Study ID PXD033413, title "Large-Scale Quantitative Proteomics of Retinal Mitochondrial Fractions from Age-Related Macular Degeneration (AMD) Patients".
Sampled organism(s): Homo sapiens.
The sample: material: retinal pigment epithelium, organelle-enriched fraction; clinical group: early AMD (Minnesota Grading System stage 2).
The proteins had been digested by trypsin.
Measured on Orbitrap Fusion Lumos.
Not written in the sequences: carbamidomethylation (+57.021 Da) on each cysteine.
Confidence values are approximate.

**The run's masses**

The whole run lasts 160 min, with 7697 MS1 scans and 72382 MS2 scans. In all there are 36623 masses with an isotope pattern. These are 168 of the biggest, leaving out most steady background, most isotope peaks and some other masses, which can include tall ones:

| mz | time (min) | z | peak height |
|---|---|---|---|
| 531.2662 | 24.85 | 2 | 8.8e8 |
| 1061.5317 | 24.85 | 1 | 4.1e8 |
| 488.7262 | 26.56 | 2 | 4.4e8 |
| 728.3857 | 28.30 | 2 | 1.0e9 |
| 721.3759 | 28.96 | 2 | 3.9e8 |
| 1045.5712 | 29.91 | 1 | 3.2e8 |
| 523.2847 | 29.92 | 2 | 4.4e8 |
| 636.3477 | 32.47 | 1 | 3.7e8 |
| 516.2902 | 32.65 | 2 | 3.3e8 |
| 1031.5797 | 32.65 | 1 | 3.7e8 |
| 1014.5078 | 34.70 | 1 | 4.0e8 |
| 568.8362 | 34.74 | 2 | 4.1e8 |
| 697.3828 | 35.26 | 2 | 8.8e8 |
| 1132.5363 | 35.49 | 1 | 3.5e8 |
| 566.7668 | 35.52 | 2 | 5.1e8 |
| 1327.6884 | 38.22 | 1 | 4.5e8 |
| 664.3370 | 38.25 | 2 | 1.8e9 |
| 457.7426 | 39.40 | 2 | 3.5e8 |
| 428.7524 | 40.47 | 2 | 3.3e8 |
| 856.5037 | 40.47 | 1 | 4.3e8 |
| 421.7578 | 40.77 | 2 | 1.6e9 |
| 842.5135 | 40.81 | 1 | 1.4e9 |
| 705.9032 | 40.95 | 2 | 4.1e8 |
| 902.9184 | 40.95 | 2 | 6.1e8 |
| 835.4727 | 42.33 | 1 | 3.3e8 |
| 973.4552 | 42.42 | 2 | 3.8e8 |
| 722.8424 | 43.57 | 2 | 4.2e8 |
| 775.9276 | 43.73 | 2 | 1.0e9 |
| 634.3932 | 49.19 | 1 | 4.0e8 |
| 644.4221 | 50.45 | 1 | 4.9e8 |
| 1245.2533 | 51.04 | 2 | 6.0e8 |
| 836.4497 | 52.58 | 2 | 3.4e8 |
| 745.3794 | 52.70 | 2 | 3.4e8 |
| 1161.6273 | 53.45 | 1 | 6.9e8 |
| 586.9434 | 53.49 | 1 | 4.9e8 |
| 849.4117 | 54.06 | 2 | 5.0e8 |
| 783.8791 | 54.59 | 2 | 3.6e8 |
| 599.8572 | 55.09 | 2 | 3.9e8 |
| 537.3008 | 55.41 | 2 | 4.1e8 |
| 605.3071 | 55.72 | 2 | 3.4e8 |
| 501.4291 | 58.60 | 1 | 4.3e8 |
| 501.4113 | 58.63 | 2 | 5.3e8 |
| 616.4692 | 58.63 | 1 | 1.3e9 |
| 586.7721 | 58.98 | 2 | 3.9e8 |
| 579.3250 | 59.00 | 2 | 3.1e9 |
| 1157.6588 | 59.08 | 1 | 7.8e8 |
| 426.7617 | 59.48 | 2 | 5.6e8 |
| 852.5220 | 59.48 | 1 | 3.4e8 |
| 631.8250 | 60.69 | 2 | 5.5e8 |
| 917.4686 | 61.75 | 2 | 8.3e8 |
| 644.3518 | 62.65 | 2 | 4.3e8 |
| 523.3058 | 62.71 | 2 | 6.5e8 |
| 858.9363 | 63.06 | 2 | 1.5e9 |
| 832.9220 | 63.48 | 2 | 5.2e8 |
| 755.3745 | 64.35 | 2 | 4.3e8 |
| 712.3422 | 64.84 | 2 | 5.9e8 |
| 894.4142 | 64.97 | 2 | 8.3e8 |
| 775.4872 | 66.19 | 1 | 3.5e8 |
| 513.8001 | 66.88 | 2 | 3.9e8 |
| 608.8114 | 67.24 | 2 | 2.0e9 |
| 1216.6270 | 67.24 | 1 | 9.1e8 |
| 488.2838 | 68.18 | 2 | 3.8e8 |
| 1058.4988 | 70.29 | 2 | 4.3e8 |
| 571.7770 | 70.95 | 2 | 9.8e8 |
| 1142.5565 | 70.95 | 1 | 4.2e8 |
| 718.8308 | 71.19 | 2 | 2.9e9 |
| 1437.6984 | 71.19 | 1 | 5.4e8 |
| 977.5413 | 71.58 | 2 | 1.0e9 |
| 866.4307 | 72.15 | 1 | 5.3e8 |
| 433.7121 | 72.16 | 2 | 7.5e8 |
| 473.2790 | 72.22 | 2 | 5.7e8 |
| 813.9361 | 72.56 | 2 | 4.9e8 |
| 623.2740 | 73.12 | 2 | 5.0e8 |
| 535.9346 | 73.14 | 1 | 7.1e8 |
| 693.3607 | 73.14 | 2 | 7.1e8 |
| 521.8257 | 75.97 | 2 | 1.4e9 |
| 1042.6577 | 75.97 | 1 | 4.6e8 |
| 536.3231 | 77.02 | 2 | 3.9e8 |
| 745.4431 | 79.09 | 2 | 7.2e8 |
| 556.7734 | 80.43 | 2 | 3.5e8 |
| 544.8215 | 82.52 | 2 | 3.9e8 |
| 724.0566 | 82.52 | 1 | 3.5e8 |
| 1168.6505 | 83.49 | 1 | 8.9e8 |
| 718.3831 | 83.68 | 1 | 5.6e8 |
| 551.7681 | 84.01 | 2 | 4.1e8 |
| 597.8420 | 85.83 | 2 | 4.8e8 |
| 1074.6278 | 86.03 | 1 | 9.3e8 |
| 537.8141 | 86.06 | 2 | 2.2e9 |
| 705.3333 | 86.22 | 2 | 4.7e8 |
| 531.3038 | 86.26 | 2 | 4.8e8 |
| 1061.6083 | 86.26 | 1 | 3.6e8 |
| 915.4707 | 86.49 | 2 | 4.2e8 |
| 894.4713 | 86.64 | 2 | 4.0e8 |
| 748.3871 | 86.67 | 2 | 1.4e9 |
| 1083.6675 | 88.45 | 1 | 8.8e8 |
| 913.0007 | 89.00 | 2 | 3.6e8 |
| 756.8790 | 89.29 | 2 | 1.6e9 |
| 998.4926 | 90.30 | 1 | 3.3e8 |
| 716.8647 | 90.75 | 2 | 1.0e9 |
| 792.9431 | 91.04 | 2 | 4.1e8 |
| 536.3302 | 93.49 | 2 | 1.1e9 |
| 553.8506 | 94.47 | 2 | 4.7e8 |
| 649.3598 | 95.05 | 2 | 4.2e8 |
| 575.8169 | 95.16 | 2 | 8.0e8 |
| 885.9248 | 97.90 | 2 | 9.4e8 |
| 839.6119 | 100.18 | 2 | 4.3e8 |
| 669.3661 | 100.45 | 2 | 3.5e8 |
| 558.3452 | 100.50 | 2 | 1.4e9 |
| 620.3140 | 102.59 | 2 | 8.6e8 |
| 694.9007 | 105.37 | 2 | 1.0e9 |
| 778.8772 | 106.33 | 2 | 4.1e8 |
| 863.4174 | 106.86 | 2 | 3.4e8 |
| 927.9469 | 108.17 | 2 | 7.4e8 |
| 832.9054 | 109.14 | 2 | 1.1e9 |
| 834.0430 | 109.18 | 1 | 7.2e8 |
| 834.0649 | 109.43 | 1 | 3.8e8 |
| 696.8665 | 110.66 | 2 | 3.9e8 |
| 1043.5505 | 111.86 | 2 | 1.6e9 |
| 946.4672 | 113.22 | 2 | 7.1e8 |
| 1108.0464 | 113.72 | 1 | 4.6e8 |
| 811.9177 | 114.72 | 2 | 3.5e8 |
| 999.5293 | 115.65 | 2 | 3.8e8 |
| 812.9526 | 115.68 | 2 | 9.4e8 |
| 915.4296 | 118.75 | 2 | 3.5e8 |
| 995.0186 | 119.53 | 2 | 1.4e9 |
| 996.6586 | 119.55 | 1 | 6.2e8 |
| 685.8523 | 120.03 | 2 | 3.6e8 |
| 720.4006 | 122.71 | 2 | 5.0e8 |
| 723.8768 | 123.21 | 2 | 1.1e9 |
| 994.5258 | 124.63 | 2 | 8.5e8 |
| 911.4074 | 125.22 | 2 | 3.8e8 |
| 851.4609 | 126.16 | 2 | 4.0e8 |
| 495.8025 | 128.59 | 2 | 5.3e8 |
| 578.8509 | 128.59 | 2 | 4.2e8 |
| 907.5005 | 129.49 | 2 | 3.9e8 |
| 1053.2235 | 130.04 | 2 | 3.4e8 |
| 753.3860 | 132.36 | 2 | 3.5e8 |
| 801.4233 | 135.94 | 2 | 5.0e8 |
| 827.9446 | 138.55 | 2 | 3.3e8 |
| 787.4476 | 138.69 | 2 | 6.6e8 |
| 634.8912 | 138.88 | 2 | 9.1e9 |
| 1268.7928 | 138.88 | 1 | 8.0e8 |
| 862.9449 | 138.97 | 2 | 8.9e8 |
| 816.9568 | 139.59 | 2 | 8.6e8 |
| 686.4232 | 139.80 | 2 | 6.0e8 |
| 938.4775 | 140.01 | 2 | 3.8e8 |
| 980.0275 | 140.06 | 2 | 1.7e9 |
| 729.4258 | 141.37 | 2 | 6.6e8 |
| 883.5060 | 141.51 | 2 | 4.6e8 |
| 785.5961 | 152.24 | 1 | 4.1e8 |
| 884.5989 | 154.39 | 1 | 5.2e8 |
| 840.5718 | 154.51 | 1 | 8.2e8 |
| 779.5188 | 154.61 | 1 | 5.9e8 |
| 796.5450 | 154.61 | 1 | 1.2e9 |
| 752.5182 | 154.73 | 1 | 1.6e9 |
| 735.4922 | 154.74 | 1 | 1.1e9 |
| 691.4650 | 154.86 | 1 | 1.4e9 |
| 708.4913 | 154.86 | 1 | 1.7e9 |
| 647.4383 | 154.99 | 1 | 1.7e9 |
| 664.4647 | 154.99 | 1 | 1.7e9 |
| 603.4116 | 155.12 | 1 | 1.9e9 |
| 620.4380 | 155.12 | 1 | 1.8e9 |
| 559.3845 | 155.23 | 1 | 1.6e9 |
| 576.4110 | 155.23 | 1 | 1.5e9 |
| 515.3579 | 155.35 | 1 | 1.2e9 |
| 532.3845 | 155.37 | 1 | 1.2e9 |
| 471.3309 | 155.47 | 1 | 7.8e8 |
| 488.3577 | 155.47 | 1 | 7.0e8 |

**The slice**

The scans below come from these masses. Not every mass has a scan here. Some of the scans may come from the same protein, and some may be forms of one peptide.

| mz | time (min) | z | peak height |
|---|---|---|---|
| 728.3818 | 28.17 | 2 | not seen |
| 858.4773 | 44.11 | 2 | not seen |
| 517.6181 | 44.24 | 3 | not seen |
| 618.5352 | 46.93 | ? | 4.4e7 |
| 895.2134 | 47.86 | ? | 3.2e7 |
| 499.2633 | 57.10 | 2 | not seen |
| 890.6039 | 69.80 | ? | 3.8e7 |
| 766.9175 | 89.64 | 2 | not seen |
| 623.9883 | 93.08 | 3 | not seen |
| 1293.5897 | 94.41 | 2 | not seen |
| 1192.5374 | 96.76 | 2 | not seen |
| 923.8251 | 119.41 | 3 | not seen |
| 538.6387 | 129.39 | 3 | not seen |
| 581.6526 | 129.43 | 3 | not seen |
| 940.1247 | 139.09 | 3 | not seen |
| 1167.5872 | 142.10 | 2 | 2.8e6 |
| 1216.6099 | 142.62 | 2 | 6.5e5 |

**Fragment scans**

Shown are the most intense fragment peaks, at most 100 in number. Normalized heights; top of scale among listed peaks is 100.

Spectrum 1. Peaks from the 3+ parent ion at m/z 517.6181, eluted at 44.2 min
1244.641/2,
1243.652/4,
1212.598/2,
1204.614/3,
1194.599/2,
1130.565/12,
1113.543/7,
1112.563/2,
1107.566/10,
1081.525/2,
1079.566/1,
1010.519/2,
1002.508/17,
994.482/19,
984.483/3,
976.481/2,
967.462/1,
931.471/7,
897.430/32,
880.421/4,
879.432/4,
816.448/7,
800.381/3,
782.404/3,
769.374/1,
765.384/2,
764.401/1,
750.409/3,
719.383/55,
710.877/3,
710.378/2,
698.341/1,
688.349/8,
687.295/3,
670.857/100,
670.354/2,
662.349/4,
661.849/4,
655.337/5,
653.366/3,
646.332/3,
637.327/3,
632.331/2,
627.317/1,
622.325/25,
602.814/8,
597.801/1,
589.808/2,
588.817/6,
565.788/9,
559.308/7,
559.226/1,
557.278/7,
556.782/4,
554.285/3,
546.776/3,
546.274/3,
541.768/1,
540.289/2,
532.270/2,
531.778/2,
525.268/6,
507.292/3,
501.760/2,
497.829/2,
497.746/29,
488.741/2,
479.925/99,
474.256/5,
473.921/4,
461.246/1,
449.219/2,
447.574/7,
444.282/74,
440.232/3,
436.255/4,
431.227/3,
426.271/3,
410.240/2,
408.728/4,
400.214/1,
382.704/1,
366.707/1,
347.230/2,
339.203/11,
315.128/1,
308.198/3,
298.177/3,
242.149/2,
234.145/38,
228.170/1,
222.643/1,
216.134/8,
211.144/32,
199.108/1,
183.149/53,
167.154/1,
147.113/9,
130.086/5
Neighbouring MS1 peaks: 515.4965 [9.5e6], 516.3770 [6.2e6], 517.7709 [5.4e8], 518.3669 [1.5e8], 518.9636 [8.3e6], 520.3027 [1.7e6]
Call: IPPLQADKEDPISK
Probability: 0.99
Alternatives: none close
Source protein: Retinoid isomerohydrolase (RPE65, Q16518)
Assigned peaks:
mz,ion
147.113,y1
234.145,y2
347.230,y3
444.282,y4
222.643,y4++
559.308,y5
688.349,y6
816.448,y7
408.728,y7++
931.471,y8
1002.508,y9
501.760,y9++
1130.565,y10
565.788,y10++
1243.652,y11
622.325,y11++
670.857,y12++
447.574,y12+++
719.383,y13++
479.925,y13+++
211.144,b2
308.198,b3
1107.566,b10
554.285,b10++
1204.614,b11
602.814,b11++
130.086,y1-NH3
216.134,y2-H2O
426.271,y4-H2O
400.214,y7-NH3++
1112.563,y10-H2O
1113.543,y10-NH3
556.782,y10-H2O++
557.278,y10-NH3++
661.849,y12-H2O++
662.349,y12-NH3++
710.378,y13-H2O++
710.877,y13-NH3++
183.149,a2
1079.566,a10
242.149,int LQ
298.177,int PIS
315.128,int QAD
339.203,int PLQ
410.240,int PLQA
436.255,int PPLQ
507.292,int PPLQA
525.268,int PLQAD
653.366,int PLQADK

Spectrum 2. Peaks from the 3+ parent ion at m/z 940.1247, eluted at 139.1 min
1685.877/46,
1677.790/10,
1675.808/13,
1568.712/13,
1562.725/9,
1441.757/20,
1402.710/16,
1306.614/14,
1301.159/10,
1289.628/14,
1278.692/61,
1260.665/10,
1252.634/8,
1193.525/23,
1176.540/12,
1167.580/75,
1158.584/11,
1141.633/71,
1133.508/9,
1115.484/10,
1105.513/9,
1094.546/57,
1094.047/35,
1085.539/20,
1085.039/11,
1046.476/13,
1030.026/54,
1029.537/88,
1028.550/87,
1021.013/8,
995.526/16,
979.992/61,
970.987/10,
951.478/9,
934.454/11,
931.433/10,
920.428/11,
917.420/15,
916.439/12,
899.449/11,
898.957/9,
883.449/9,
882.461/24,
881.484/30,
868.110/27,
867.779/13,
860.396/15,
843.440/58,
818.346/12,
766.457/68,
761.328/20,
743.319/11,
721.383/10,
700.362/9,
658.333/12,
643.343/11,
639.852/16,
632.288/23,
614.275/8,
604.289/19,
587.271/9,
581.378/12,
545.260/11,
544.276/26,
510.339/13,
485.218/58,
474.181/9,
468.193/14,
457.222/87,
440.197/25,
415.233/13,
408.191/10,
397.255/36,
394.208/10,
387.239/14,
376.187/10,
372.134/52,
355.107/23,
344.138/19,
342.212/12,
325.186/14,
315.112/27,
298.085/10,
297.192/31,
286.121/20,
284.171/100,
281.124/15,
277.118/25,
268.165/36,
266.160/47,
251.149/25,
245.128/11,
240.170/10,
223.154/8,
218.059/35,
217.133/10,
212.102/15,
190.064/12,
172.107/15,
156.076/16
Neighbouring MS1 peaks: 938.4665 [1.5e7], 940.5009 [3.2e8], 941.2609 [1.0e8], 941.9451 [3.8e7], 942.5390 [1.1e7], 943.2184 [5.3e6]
Call: CGPGLFEVGSEPFYHLFDGQALLHK
Probability: 0.99
Alternatives: none close
Source protein: Retinoid isomerohydrolase (RPE65, Q16518)
Assigned peaks:
mz,ion
284.171,y2
397.255,y3
510.339,y4
581.378,y5
766.457,y7
881.484,y8
1028.550,y9
1141.633,y10
1278.692,y11
639.852,y11++
1441.757,y12
721.383,y12++
1685.877,y14
843.440,y14++
951.478,y16++
979.992,y17++
1094.047,y19++
1167.580,y20++
1252.634,y22++
1301.159,y23++
867.779,y23+++
218.059,b2
315.112,b3
372.134,b4
485.218,b5
632.288,b6
761.328,b7
860.396,b8
917.420,b9
266.160,y2-H2O
898.957,y15-H2O++
899.449,y15-NH3++
970.987,y17-H2O++
1021.013,y18-NH3++
1085.039,y19-H2O++
1085.539,y19-NH3++
1158.584,y20-H2O++
614.275,b6-H2O
743.319,b7-H2O
1115.484,b11-H2O
1046.476,b19-H2O++
190.064,a2
344.138,a4
457.222,a5
604.289,a6
934.454,prec-NH3+++
212.102,int GPG
217.133,int PF-CO
223.154,int HL-CO
245.128,int PF
251.149,int HL
268.165,int PGL
277.118,int FE
325.186,int GPGL
376.187,int FEV
408.191,int PFY
415.233,int PGLF
544.276,int PGLFE
643.343,int PGLFEV
658.333,int PFYHL
868.110,y23+++ 13C
1094.546,y19++ 13C

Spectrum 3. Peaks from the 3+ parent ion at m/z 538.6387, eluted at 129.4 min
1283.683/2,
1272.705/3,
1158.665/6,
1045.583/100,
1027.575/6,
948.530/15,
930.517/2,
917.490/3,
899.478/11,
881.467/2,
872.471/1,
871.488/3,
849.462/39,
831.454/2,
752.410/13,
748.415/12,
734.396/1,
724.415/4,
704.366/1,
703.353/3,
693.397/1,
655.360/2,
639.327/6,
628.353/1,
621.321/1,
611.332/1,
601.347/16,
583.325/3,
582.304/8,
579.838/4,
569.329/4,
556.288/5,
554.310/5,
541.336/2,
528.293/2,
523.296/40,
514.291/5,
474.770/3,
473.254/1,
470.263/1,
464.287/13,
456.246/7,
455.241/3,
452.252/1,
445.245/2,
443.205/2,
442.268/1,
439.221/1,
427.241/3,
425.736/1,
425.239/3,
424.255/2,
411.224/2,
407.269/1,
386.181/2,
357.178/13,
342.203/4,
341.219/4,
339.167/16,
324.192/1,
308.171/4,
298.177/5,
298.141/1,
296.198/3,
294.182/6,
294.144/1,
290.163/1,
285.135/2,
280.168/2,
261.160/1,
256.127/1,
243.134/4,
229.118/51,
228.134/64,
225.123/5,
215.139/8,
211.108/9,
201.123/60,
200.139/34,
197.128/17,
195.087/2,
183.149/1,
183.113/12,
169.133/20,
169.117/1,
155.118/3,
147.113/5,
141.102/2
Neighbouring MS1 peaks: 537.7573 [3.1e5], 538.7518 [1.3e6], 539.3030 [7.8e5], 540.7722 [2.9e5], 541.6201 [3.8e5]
Call: VEINIPVTFHGLFK
Probability: 0.99
Alternatives: none close
Source protein: Retinoid isomerohydrolase (RPE65, Q16518)
Assigned peaks:
mz,ion
147.113,y1
294.182,y2
407.269,y3
464.287,y4
601.347,y5
748.415,y6
849.462,y7
425.239,y7++
948.530,y8
474.770,y8++
1045.583,y9
523.296,y9++
1158.665,y10
579.838,y10++
1272.705,y11
693.397,y12++
229.118,b2
342.203,b3
456.246,b4
569.329,b5
734.396,b13++
831.454,y7-H2O
930.517,y8-H2O
1027.575,y9-H2O
514.291,y9-H2O++
628.353,y11-NH3++
211.108,b2-H2O
324.192,b3-H2O
439.221,b4-NH3
201.123,a2
541.336,a5
169.133,int PV-CO
195.087,int HG
197.128,int PV
200.139,int IN-CO
215.139,int EI-CO
225.123,int EI-H2O
228.134,int IN
243.134,int EI
261.160,int LF
280.168,int PVT-H2O
285.135,int FH
298.177,int PVT
308.171,int HGL
339.167,int EIN-H2O
341.219,int INI
357.178,int EIN
386.181,int TFH
424.255,int NIPV
443.205,int TFHG
445.245,int PVTF
455.241,int FHGL
470.263,int EINI
582.304,int PVTFH
639.327,int PVTFHG

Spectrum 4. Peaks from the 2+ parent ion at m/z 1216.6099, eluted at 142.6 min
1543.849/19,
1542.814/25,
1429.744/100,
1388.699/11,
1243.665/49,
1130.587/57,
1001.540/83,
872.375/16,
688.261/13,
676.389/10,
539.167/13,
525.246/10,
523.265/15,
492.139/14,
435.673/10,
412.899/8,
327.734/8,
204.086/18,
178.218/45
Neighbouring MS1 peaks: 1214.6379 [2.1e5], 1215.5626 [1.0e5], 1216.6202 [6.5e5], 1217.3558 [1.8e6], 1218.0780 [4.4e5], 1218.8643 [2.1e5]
Call: AILCSDETIWLEPEVLFSGPR
Probability: 0.90
Alternatives: none close
Source protein: Retinoid isomerohydrolase (RPE65, Q16518)
Assigned peaks:
mz,ion
1001.540,y9
1130.587,y10
1243.665,y11
1429.744,y12
1542.814,y13
872.375,b8-H2O
492.139,int CSDE

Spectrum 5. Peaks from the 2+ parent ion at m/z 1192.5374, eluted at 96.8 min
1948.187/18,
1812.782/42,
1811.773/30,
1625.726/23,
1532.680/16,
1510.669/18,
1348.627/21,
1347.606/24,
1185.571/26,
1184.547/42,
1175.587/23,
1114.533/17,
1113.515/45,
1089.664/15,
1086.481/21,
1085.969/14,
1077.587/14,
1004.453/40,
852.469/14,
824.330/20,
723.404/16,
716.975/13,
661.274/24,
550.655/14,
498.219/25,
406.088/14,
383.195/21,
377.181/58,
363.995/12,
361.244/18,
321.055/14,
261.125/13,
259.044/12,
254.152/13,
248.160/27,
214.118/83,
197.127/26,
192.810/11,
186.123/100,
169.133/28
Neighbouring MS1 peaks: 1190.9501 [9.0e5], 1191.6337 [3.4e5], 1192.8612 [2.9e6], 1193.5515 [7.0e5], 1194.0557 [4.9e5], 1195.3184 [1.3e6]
Call: NVYPVGEDYYACTETNFITK
Probability: 0.99
Alternatives: none close
Source protein: Retinoid isomerohydrolase (RPE65, Q16518)
Assigned peaks:
mz,ion
248.160,y2
361.244,y3
723.404,y6
1113.515,y9
1184.547,y10
1347.606,y11
1510.669,y12
1625.726,y13
1811.773,y15
1004.453,y17++
1085.969,y18++
214.118,b2
377.181,b3
186.123,a2
169.133,int PV-CO
197.127,int PV
261.125,int YP
383.195,int PVGE
498.219,int PVGED
1812.782,y15 13C

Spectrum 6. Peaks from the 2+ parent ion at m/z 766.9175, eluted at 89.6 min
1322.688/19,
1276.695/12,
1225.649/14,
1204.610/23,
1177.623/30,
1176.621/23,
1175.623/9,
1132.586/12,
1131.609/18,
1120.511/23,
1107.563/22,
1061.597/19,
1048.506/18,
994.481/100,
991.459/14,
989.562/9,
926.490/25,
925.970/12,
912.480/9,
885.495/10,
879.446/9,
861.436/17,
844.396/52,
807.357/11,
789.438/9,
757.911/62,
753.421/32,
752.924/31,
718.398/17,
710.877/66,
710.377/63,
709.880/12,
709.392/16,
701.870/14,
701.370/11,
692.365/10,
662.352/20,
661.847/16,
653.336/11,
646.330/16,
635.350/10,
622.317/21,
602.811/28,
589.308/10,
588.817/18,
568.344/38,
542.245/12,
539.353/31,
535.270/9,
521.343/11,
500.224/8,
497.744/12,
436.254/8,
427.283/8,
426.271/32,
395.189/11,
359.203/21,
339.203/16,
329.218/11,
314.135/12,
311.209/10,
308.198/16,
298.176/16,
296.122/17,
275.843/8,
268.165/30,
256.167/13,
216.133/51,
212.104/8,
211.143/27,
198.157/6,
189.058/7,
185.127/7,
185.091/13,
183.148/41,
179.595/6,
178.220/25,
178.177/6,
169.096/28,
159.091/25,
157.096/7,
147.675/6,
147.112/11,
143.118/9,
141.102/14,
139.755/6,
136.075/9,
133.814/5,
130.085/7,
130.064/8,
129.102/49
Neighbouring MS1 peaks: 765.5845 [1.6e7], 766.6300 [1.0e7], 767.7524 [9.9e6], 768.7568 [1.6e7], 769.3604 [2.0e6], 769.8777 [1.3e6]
Against scan 1, this peptide measures about 18.01 Da lighter. The peaks in common include scan 1's b2, b3, b10, b11, b11++ and y1. Shifted by that mass, divided by the ion's charge: that scan's y2 to 216.133, y3 to 329.218, y4 to 426.271, y11 to 1225.649, y12++ to 661.847.
Call: IPPLQADKEDPIS[Dehydrated]K
Probability: 0.60
Alternatives: none close
Source protein: Retinoid isomerohydrolase (RPE65, Q16518), if the peptide is right
Assigned peaks:
mz,ion
147.112,y1
216.133,y2
329.218,y3
426.271,y4
1225.649,y11
1322.688,y12
661.847,y12++
710.377,y13++
211.143,b2
308.198,b3
1107.563,b10
1204.610,b11
602.811,b11++
129.102,y1-H2O
130.085,y1-NH3
311.209,y3-H2O
653.336,y12-NH3++
701.370,y13-H2O++
701.870,y13-NH3++
183.148,a2
1176.621,a11
757.911,prec-H2O++
339.203,int PLQ
395.189,int DPIS[Dehydrated]
436.254,int PPLQ
622.317,int PPLQAD
662.352,y12++ 13C
710.877,y13++ 13C
1177.623,a11 13C

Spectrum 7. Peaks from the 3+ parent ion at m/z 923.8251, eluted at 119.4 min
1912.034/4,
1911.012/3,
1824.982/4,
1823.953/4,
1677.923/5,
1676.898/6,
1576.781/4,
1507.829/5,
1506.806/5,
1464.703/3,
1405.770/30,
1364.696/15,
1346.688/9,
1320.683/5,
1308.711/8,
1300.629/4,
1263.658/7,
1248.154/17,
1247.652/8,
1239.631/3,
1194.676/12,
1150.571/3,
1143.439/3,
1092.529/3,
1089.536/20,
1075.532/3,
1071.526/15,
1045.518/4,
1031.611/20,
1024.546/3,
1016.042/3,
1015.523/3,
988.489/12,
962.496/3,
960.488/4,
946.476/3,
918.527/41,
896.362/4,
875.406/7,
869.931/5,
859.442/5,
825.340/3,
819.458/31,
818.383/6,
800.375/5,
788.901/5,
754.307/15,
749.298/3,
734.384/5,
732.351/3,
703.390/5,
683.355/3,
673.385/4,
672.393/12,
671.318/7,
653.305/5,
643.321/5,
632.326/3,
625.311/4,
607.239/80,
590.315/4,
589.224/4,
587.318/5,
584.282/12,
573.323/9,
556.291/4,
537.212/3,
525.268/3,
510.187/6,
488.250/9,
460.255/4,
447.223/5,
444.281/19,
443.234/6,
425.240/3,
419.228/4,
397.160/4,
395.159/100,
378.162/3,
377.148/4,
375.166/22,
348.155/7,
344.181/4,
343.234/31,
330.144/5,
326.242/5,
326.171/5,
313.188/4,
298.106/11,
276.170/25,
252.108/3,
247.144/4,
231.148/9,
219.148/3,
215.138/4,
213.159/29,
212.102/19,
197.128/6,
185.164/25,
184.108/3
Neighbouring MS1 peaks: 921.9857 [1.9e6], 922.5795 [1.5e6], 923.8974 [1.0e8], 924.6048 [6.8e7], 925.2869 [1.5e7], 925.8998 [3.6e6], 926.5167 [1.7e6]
Call: FKPSYVHSFGLTPNYIVFVETPVK
Probability: 0.99
Alternatives: none close
Source protein: Retinoid isomerohydrolase (RPE65, Q16518)
Assigned peaks:
mz,ion
343.234,y3
444.281,y4
573.323,y5
672.393,y6
819.458,y7
918.527,y8
1031.611,y9
1194.676,y10
1308.711,y11
1405.770,y12
703.390,y12++
1506.806,y13
1911.012,y17
1024.546,y18++
1247.652,y22++
276.170,b2
460.255,b4
859.442,b7
946.476,b8
1150.571,b10
1263.658,b11
632.326,b11++
1364.696,b12
869.931,b15++
556.291,y5-NH3
1075.532,b9-H2O
1346.688,b12-H2O
313.188,int KPS
330.144,int PSY-H2O
348.155,int PSY
375.166,int PNY
419.228,int FGLT
447.223,int PSYV
488.250,int PNYI
584.282,int PSYVH
587.318,int PNYIV
671.318,int PSYVHS
734.384,int PNYIVF
1248.154,y22++ 13C

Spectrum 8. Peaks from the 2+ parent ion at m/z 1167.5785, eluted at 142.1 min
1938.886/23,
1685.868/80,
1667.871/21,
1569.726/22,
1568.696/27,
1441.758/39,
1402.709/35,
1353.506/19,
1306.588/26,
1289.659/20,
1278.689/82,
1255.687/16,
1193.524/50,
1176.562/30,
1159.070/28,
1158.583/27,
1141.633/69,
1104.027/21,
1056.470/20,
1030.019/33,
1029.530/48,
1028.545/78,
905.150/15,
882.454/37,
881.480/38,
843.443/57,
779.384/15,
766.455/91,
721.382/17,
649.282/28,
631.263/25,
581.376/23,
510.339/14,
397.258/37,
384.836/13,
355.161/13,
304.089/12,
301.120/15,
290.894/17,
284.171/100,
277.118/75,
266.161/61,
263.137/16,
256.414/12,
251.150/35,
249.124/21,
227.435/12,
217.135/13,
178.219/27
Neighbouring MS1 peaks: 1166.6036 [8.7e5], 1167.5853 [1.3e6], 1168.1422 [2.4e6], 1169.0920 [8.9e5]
Relative to scan 2, this peptide measures about 484.21 Da lighter. Recurring here: that scan's y8, y9, y10, y11, y12, y12++, y14 and y14++. Shifted by that mass: scan 2's b7 to 277.118 (b2 here).
Call: FEVGSEPFYHLFDGQALLHK
Probability: 0.99
Alternatives: none close
Source protein: Retinoid isomerohydrolase (RPE65, Q16518)
Assigned peaks:
mz,ion
284.171,y2
397.258,y3
510.339,y4
581.376,y5
766.455,y7
881.480,y8
1028.545,y9
1141.633,y10
1278.689,y11
1441.758,y12
721.382,y12++
1685.868,y14
843.443,y14++
1029.530,y18++
277.118,b2
649.282,b6
1056.470,b9
1193.524,b10
1568.696,b13
266.161,y2-H2O
1667.871,y14-H2O
249.124,a2
1158.583,prec-H2O++
1159.070,prec-NH3++
251.150,int HL

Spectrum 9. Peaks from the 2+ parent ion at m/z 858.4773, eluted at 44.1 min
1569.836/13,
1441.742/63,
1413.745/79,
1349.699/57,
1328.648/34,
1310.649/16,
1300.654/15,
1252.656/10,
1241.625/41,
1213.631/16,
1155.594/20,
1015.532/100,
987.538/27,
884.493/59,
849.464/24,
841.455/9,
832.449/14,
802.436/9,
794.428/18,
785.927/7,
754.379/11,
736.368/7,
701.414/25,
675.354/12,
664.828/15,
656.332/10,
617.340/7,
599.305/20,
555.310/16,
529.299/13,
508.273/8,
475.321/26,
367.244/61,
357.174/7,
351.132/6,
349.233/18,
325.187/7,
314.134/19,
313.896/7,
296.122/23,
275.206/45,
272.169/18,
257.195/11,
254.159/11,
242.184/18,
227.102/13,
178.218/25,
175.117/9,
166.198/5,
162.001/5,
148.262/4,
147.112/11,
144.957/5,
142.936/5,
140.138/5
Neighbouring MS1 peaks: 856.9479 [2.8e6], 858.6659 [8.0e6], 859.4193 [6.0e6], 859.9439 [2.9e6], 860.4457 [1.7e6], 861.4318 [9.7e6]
Call: LPRPPPPEMPESLKK
Probability: 0.99
Alternatives: none close
Source protein: Solute carrier family 25 member 3 (SLC25A3, Q00325)
Assigned peaks:
mz,ion
147.112,y1
275.206,y2
475.321,y4
701.414,y6
832.449,y7
1155.594,y10
1252.656,y11
1349.699,y12
675.354,y12++
367.244,b3
884.493,b8
1015.532,b9
508.273,b9++
1241.625,b11
1328.648,b12
664.828,b12++
1441.742,b13
1569.836,b14
257.195,y2-H2O
349.233,b3-H2O
1310.649,b12-H2O
987.538,a9
1213.631,a11
1300.654,a12
1413.745,a13
849.464,prec-H2O++
227.102,int PE
242.184,int LK
254.159,int PR
296.122,int PES-H2O
314.134,int PES
555.310,int PESLK

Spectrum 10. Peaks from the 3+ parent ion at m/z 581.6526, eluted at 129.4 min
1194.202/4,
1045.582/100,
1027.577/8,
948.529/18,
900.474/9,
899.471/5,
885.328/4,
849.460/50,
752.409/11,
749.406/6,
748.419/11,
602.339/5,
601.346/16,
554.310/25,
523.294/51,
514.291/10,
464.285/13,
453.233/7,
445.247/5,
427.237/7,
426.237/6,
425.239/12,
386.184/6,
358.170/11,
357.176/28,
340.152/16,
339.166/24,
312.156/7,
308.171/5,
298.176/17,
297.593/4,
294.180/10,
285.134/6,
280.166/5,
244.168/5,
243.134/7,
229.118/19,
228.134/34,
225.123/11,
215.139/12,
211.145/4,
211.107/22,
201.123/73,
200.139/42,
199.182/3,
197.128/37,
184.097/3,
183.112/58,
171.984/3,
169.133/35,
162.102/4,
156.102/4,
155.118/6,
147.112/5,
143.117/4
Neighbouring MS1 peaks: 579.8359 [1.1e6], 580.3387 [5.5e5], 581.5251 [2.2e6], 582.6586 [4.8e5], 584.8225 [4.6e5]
Relative to scan 3, this peptide measures about 129.04 Da heavier. Shared peaks include scan 3's y2, y4, y5, y6, y7, y8, y9 and y9++.
Call: EVEINIPVTFHGLFK
Probability: 0.99
Alternatives: none close
Source protein: Retinoid isomerohydrolase (RPE65, Q16518)
Assigned peaks:
mz,ion
147.112,y1
294.180,y2
464.285,y4
601.346,y5
748.419,y6
849.460,y7
948.529,y8
1045.582,y9
523.294,y9++
229.118,b2
1027.577,y9-H2O
514.291,y9-H2O++
749.406,y13-NH3++
211.107,b2-H2O
340.152,b3-H2O
453.233,b4-H2O
201.123,a2
169.133,int PV-CO
197.128,int PV
200.139,int IN-CO
211.145,int IP
215.139,int EI-CO
225.123,int EI-H2O
228.134,int IN
243.134,int EI
280.166,int PVT-H2O
285.134,int FH
298.176,int PVT
308.171,int HGL
339.166,int EIN-H2O
357.176,int EIN
386.184,int TFH
445.247,int PVTF

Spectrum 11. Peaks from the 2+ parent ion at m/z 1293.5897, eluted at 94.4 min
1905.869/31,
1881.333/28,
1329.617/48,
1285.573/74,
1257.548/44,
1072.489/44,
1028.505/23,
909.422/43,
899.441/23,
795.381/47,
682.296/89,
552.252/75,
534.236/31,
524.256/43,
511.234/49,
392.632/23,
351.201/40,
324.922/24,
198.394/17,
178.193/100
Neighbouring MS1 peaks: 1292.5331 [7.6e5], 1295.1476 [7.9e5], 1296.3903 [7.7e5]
Call: NGATAHPHIENDGTVYNIGNCFGK
Probability: 0.90
Alternatives: none close
Source protein: Retinoid isomerohydrolase (RPE65, Q16518)
Assigned peaks:
mz,ion
351.201,y3
511.234,y4
682.296,y6
795.381,y7
909.422,y8
1072.489,y9
1329.617,y12
552.252,b6
899.441,b9
1028.505,b10
1257.548,b12
534.236,b6-H2O
524.256,a6

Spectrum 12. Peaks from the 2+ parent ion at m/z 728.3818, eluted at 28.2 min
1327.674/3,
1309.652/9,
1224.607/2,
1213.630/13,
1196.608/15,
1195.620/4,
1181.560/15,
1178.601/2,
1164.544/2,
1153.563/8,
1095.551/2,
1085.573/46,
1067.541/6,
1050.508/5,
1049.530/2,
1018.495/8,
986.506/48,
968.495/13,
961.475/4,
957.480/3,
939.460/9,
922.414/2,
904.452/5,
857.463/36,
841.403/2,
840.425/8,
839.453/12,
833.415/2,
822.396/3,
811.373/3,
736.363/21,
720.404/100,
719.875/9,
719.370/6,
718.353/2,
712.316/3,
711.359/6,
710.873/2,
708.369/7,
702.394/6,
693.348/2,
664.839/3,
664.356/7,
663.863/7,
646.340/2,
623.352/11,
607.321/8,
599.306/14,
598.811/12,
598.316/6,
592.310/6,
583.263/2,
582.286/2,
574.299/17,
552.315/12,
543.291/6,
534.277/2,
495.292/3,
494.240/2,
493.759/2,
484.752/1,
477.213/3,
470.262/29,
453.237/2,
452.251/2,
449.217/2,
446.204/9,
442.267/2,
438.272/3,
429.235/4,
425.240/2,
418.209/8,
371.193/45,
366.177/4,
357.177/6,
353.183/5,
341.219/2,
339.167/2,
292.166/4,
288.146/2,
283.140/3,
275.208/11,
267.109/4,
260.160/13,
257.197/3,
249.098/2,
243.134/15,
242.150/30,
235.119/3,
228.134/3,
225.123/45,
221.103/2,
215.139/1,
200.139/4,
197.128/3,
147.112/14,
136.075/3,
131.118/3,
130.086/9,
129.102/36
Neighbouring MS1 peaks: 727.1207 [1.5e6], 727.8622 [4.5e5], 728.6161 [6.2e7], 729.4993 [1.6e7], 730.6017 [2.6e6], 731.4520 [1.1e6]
Call: [Acetyl]-SIQVEHPAGGYKK
Probability: 0.99
Alternatives: none close
Source protein: Retinoid isomerohydrolase (RPE65, Q16518)
Assigned peaks:
mz,ion
147.112,y1
275.208,y2
438.272,y3
495.292,y4
552.315,y5
623.352,y6
720.404,y7
857.463,y8
429.235,y8++
986.506,y9
493.759,y9++
1085.573,y10
543.291,y10++
1213.630,y11
607.321,y11++
663.863,y12++
243.134,b2
371.193,b3
470.262,b4
599.306,b5
736.363,b6
833.415,b7
904.452,b8
961.475,b9
1018.495,b10
1181.560,b11
1309.652,b12
129.102,y1-H2O
130.086,y1-NH3
257.197,y2-H2O
968.495,y9-H2O
484.752,y9-H2O++
1195.620,y11-H2O
1196.608,y11-NH3
598.316,y11-H2O++
598.811,y11-NH3++
225.123,b2-H2O
353.183,b3-H2O
452.251,b4-H2O
453.237,b4-NH3
718.353,b6-H2O
215.139,a2
442.267,a4
708.369,a6
1153.563,a11
719.875,prec-NH3++
200.139,int QV-CO
228.134,int QV
235.119,int HP
242.150,int IQ
249.098,int EH-H2O
267.109,int EH
283.140,int PAGG
292.166,int YK
339.167,int QVE-H2O
341.219,int IQV
357.177,int QVE
366.177,int VEH
446.204,int PAGGY
574.299,int PAGGYK
136.075,immonium Y

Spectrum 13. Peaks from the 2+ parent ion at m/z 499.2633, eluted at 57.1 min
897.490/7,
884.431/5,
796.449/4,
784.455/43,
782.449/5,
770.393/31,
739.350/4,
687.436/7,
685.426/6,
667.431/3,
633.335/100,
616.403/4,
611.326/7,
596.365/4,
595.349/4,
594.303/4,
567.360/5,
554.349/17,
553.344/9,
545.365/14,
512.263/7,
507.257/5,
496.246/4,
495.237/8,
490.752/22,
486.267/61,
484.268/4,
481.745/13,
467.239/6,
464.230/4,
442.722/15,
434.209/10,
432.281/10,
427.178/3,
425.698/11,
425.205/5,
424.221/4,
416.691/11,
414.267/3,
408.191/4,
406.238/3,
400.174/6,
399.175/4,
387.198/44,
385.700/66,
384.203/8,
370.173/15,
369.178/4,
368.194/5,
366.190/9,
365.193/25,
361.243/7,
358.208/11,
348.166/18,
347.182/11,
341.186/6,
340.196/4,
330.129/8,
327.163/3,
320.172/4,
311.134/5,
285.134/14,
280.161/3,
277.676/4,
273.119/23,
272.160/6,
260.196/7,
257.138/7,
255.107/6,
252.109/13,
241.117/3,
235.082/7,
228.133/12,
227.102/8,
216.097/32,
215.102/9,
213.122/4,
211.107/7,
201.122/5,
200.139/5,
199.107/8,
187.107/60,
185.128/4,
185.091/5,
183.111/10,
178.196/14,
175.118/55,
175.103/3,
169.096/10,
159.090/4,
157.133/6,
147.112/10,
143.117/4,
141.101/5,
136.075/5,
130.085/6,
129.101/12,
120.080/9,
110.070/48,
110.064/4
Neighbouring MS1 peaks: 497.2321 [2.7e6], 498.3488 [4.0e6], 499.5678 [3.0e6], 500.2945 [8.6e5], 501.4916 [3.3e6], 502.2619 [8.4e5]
Call: LNHFVPDR
Probability: 0.99
Alternatives: none close
Source protein: Retinoid isomerohydrolase (RPE65, Q16518)
Assigned peaks:
mz,ion
175.118,y1
387.198,y3
486.267,y4
633.335,y5
770.393,y6
385.700,y6++
884.431,y7
442.722,y7++
228.133,b2
365.193,b3
512.263,b4
611.326,b5
273.119,y2-NH3
370.173,y3-NH3
434.209,y7-NH3++
211.107,b2-NH3
347.182,b3-H2O
348.166,b3-NH3
495.237,b4-NH3
594.303,b5-NH3
200.139,a2
484.268,a4
490.752,prec-NH3++
252.109,int NH
257.138,int HF-CO
285.134,int HF
384.203,int HFV
399.175,int NHF
110.070,immonium H
120.080,immonium F

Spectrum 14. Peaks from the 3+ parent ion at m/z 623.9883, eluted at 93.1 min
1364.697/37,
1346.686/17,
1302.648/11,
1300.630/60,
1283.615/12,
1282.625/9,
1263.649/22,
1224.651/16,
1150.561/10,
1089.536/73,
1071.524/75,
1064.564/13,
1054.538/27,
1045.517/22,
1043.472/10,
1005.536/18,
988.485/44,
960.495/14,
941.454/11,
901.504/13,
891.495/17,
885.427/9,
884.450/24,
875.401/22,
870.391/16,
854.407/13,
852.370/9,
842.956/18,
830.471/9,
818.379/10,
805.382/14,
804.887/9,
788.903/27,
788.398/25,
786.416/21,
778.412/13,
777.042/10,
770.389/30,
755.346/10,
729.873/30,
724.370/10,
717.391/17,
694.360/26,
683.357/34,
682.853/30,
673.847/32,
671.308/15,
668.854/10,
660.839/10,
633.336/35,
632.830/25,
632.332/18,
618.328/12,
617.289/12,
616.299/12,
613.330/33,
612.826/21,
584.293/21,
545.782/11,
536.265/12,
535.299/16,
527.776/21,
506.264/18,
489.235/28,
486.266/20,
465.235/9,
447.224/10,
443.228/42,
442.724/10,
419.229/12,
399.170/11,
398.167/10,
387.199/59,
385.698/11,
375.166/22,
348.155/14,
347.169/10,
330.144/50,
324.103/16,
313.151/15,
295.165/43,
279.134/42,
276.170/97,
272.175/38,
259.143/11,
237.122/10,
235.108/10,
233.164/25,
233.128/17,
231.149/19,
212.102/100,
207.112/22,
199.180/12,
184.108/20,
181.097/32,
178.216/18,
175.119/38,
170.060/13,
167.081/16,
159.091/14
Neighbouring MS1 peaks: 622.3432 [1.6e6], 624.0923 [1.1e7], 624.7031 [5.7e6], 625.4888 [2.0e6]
Compared with scan 7, this peptide measures about 899.51 Da lighter. The peaks in common include that scan's b2, b10, b11, b11++ and b12. Shifted by that mass: scan 7's y10 to 295.165 (y2 here), y12 to 506.264 (y4 here).
Call: FKPSYVHSFGLTPNYI
Probability: 0.65
Alternatives: none close
Source protein: Retinoid isomerohydrolase (RPE65, Q16518), if the peptide is right
Assigned peaks:
mz,ion
295.165,y2
506.264,y4
276.170,b2
1150.561,b10
1263.649,b11
632.332,b11++
1364.697,b12
682.853,b12++
788.398,b14++
489.235,y4-NH3
259.143,b2-NH3
443.228,b4-NH3
1346.686,b12-H2O
673.847,b12-H2O++
313.151,int TPN
330.144,int PSY-H2O
348.155,int PSY
375.166,int PNY
419.229,int FGLT
447.224,int PSYV
632.830,b11++ 13C
633.336,b11++ 13C2
683.357,b12++ 13C
788.903,b14++ 13C

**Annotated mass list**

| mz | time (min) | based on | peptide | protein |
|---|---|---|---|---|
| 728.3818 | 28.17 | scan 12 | [Acetyl]-SIQVEHPAGGYKK | RPE65 |
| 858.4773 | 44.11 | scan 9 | LPRPPPPEMPESLKK | SLC25A3 |
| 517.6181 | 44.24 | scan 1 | IPPLQADKEDPISK | RPE65 |
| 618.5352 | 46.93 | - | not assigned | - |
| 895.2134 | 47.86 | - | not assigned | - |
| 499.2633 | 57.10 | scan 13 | LNHFVPDR | RPE65 |
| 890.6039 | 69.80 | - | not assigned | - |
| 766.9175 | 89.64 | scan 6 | IPPLQADKEDPIS[Dehydrated]K (uncertain) | RPE65, if the peptide is right |
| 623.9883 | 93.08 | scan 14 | FKPSYVHSFGLTPNYI (uncertain) | RPE65, if the peptide is right |
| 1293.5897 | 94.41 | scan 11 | NGATAHPHIENDGTVYNIGNCFGK | RPE65 |
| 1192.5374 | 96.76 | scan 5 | NVYPVGEDYYACTETNFITK | RPE65 |
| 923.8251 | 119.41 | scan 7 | FKPSYVHSFGLTPNYIVFVETPVK | RPE65 |
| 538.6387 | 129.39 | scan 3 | VEINIPVTFHGLFK | RPE65 |
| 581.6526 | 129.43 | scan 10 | EVEINIPVTFHGLFK | RPE65 |
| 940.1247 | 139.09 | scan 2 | CGPGLFEVGSEPFYHLFDGQALLHK | RPE65 |
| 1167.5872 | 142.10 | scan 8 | FEVGSEPFYHLFDGQALLHK | RPE65 |
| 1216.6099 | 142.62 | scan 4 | AILCSDETIWLEPEVLFSGPR | RPE65 |

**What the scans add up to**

- Scans 1, 2, 3, 4, 5, 7, 8, 10, 11, 12 and 13: 11 peptides of Retinoid isomerohydrolase (RPE65, Q16518). These scans cover residues 2-14, 45-69, 135-154, 175-198, 209-222, 235-258, 393-413, 439-446 and 517-531 of its 533 residues. Scans 6 and 14 may belong here too.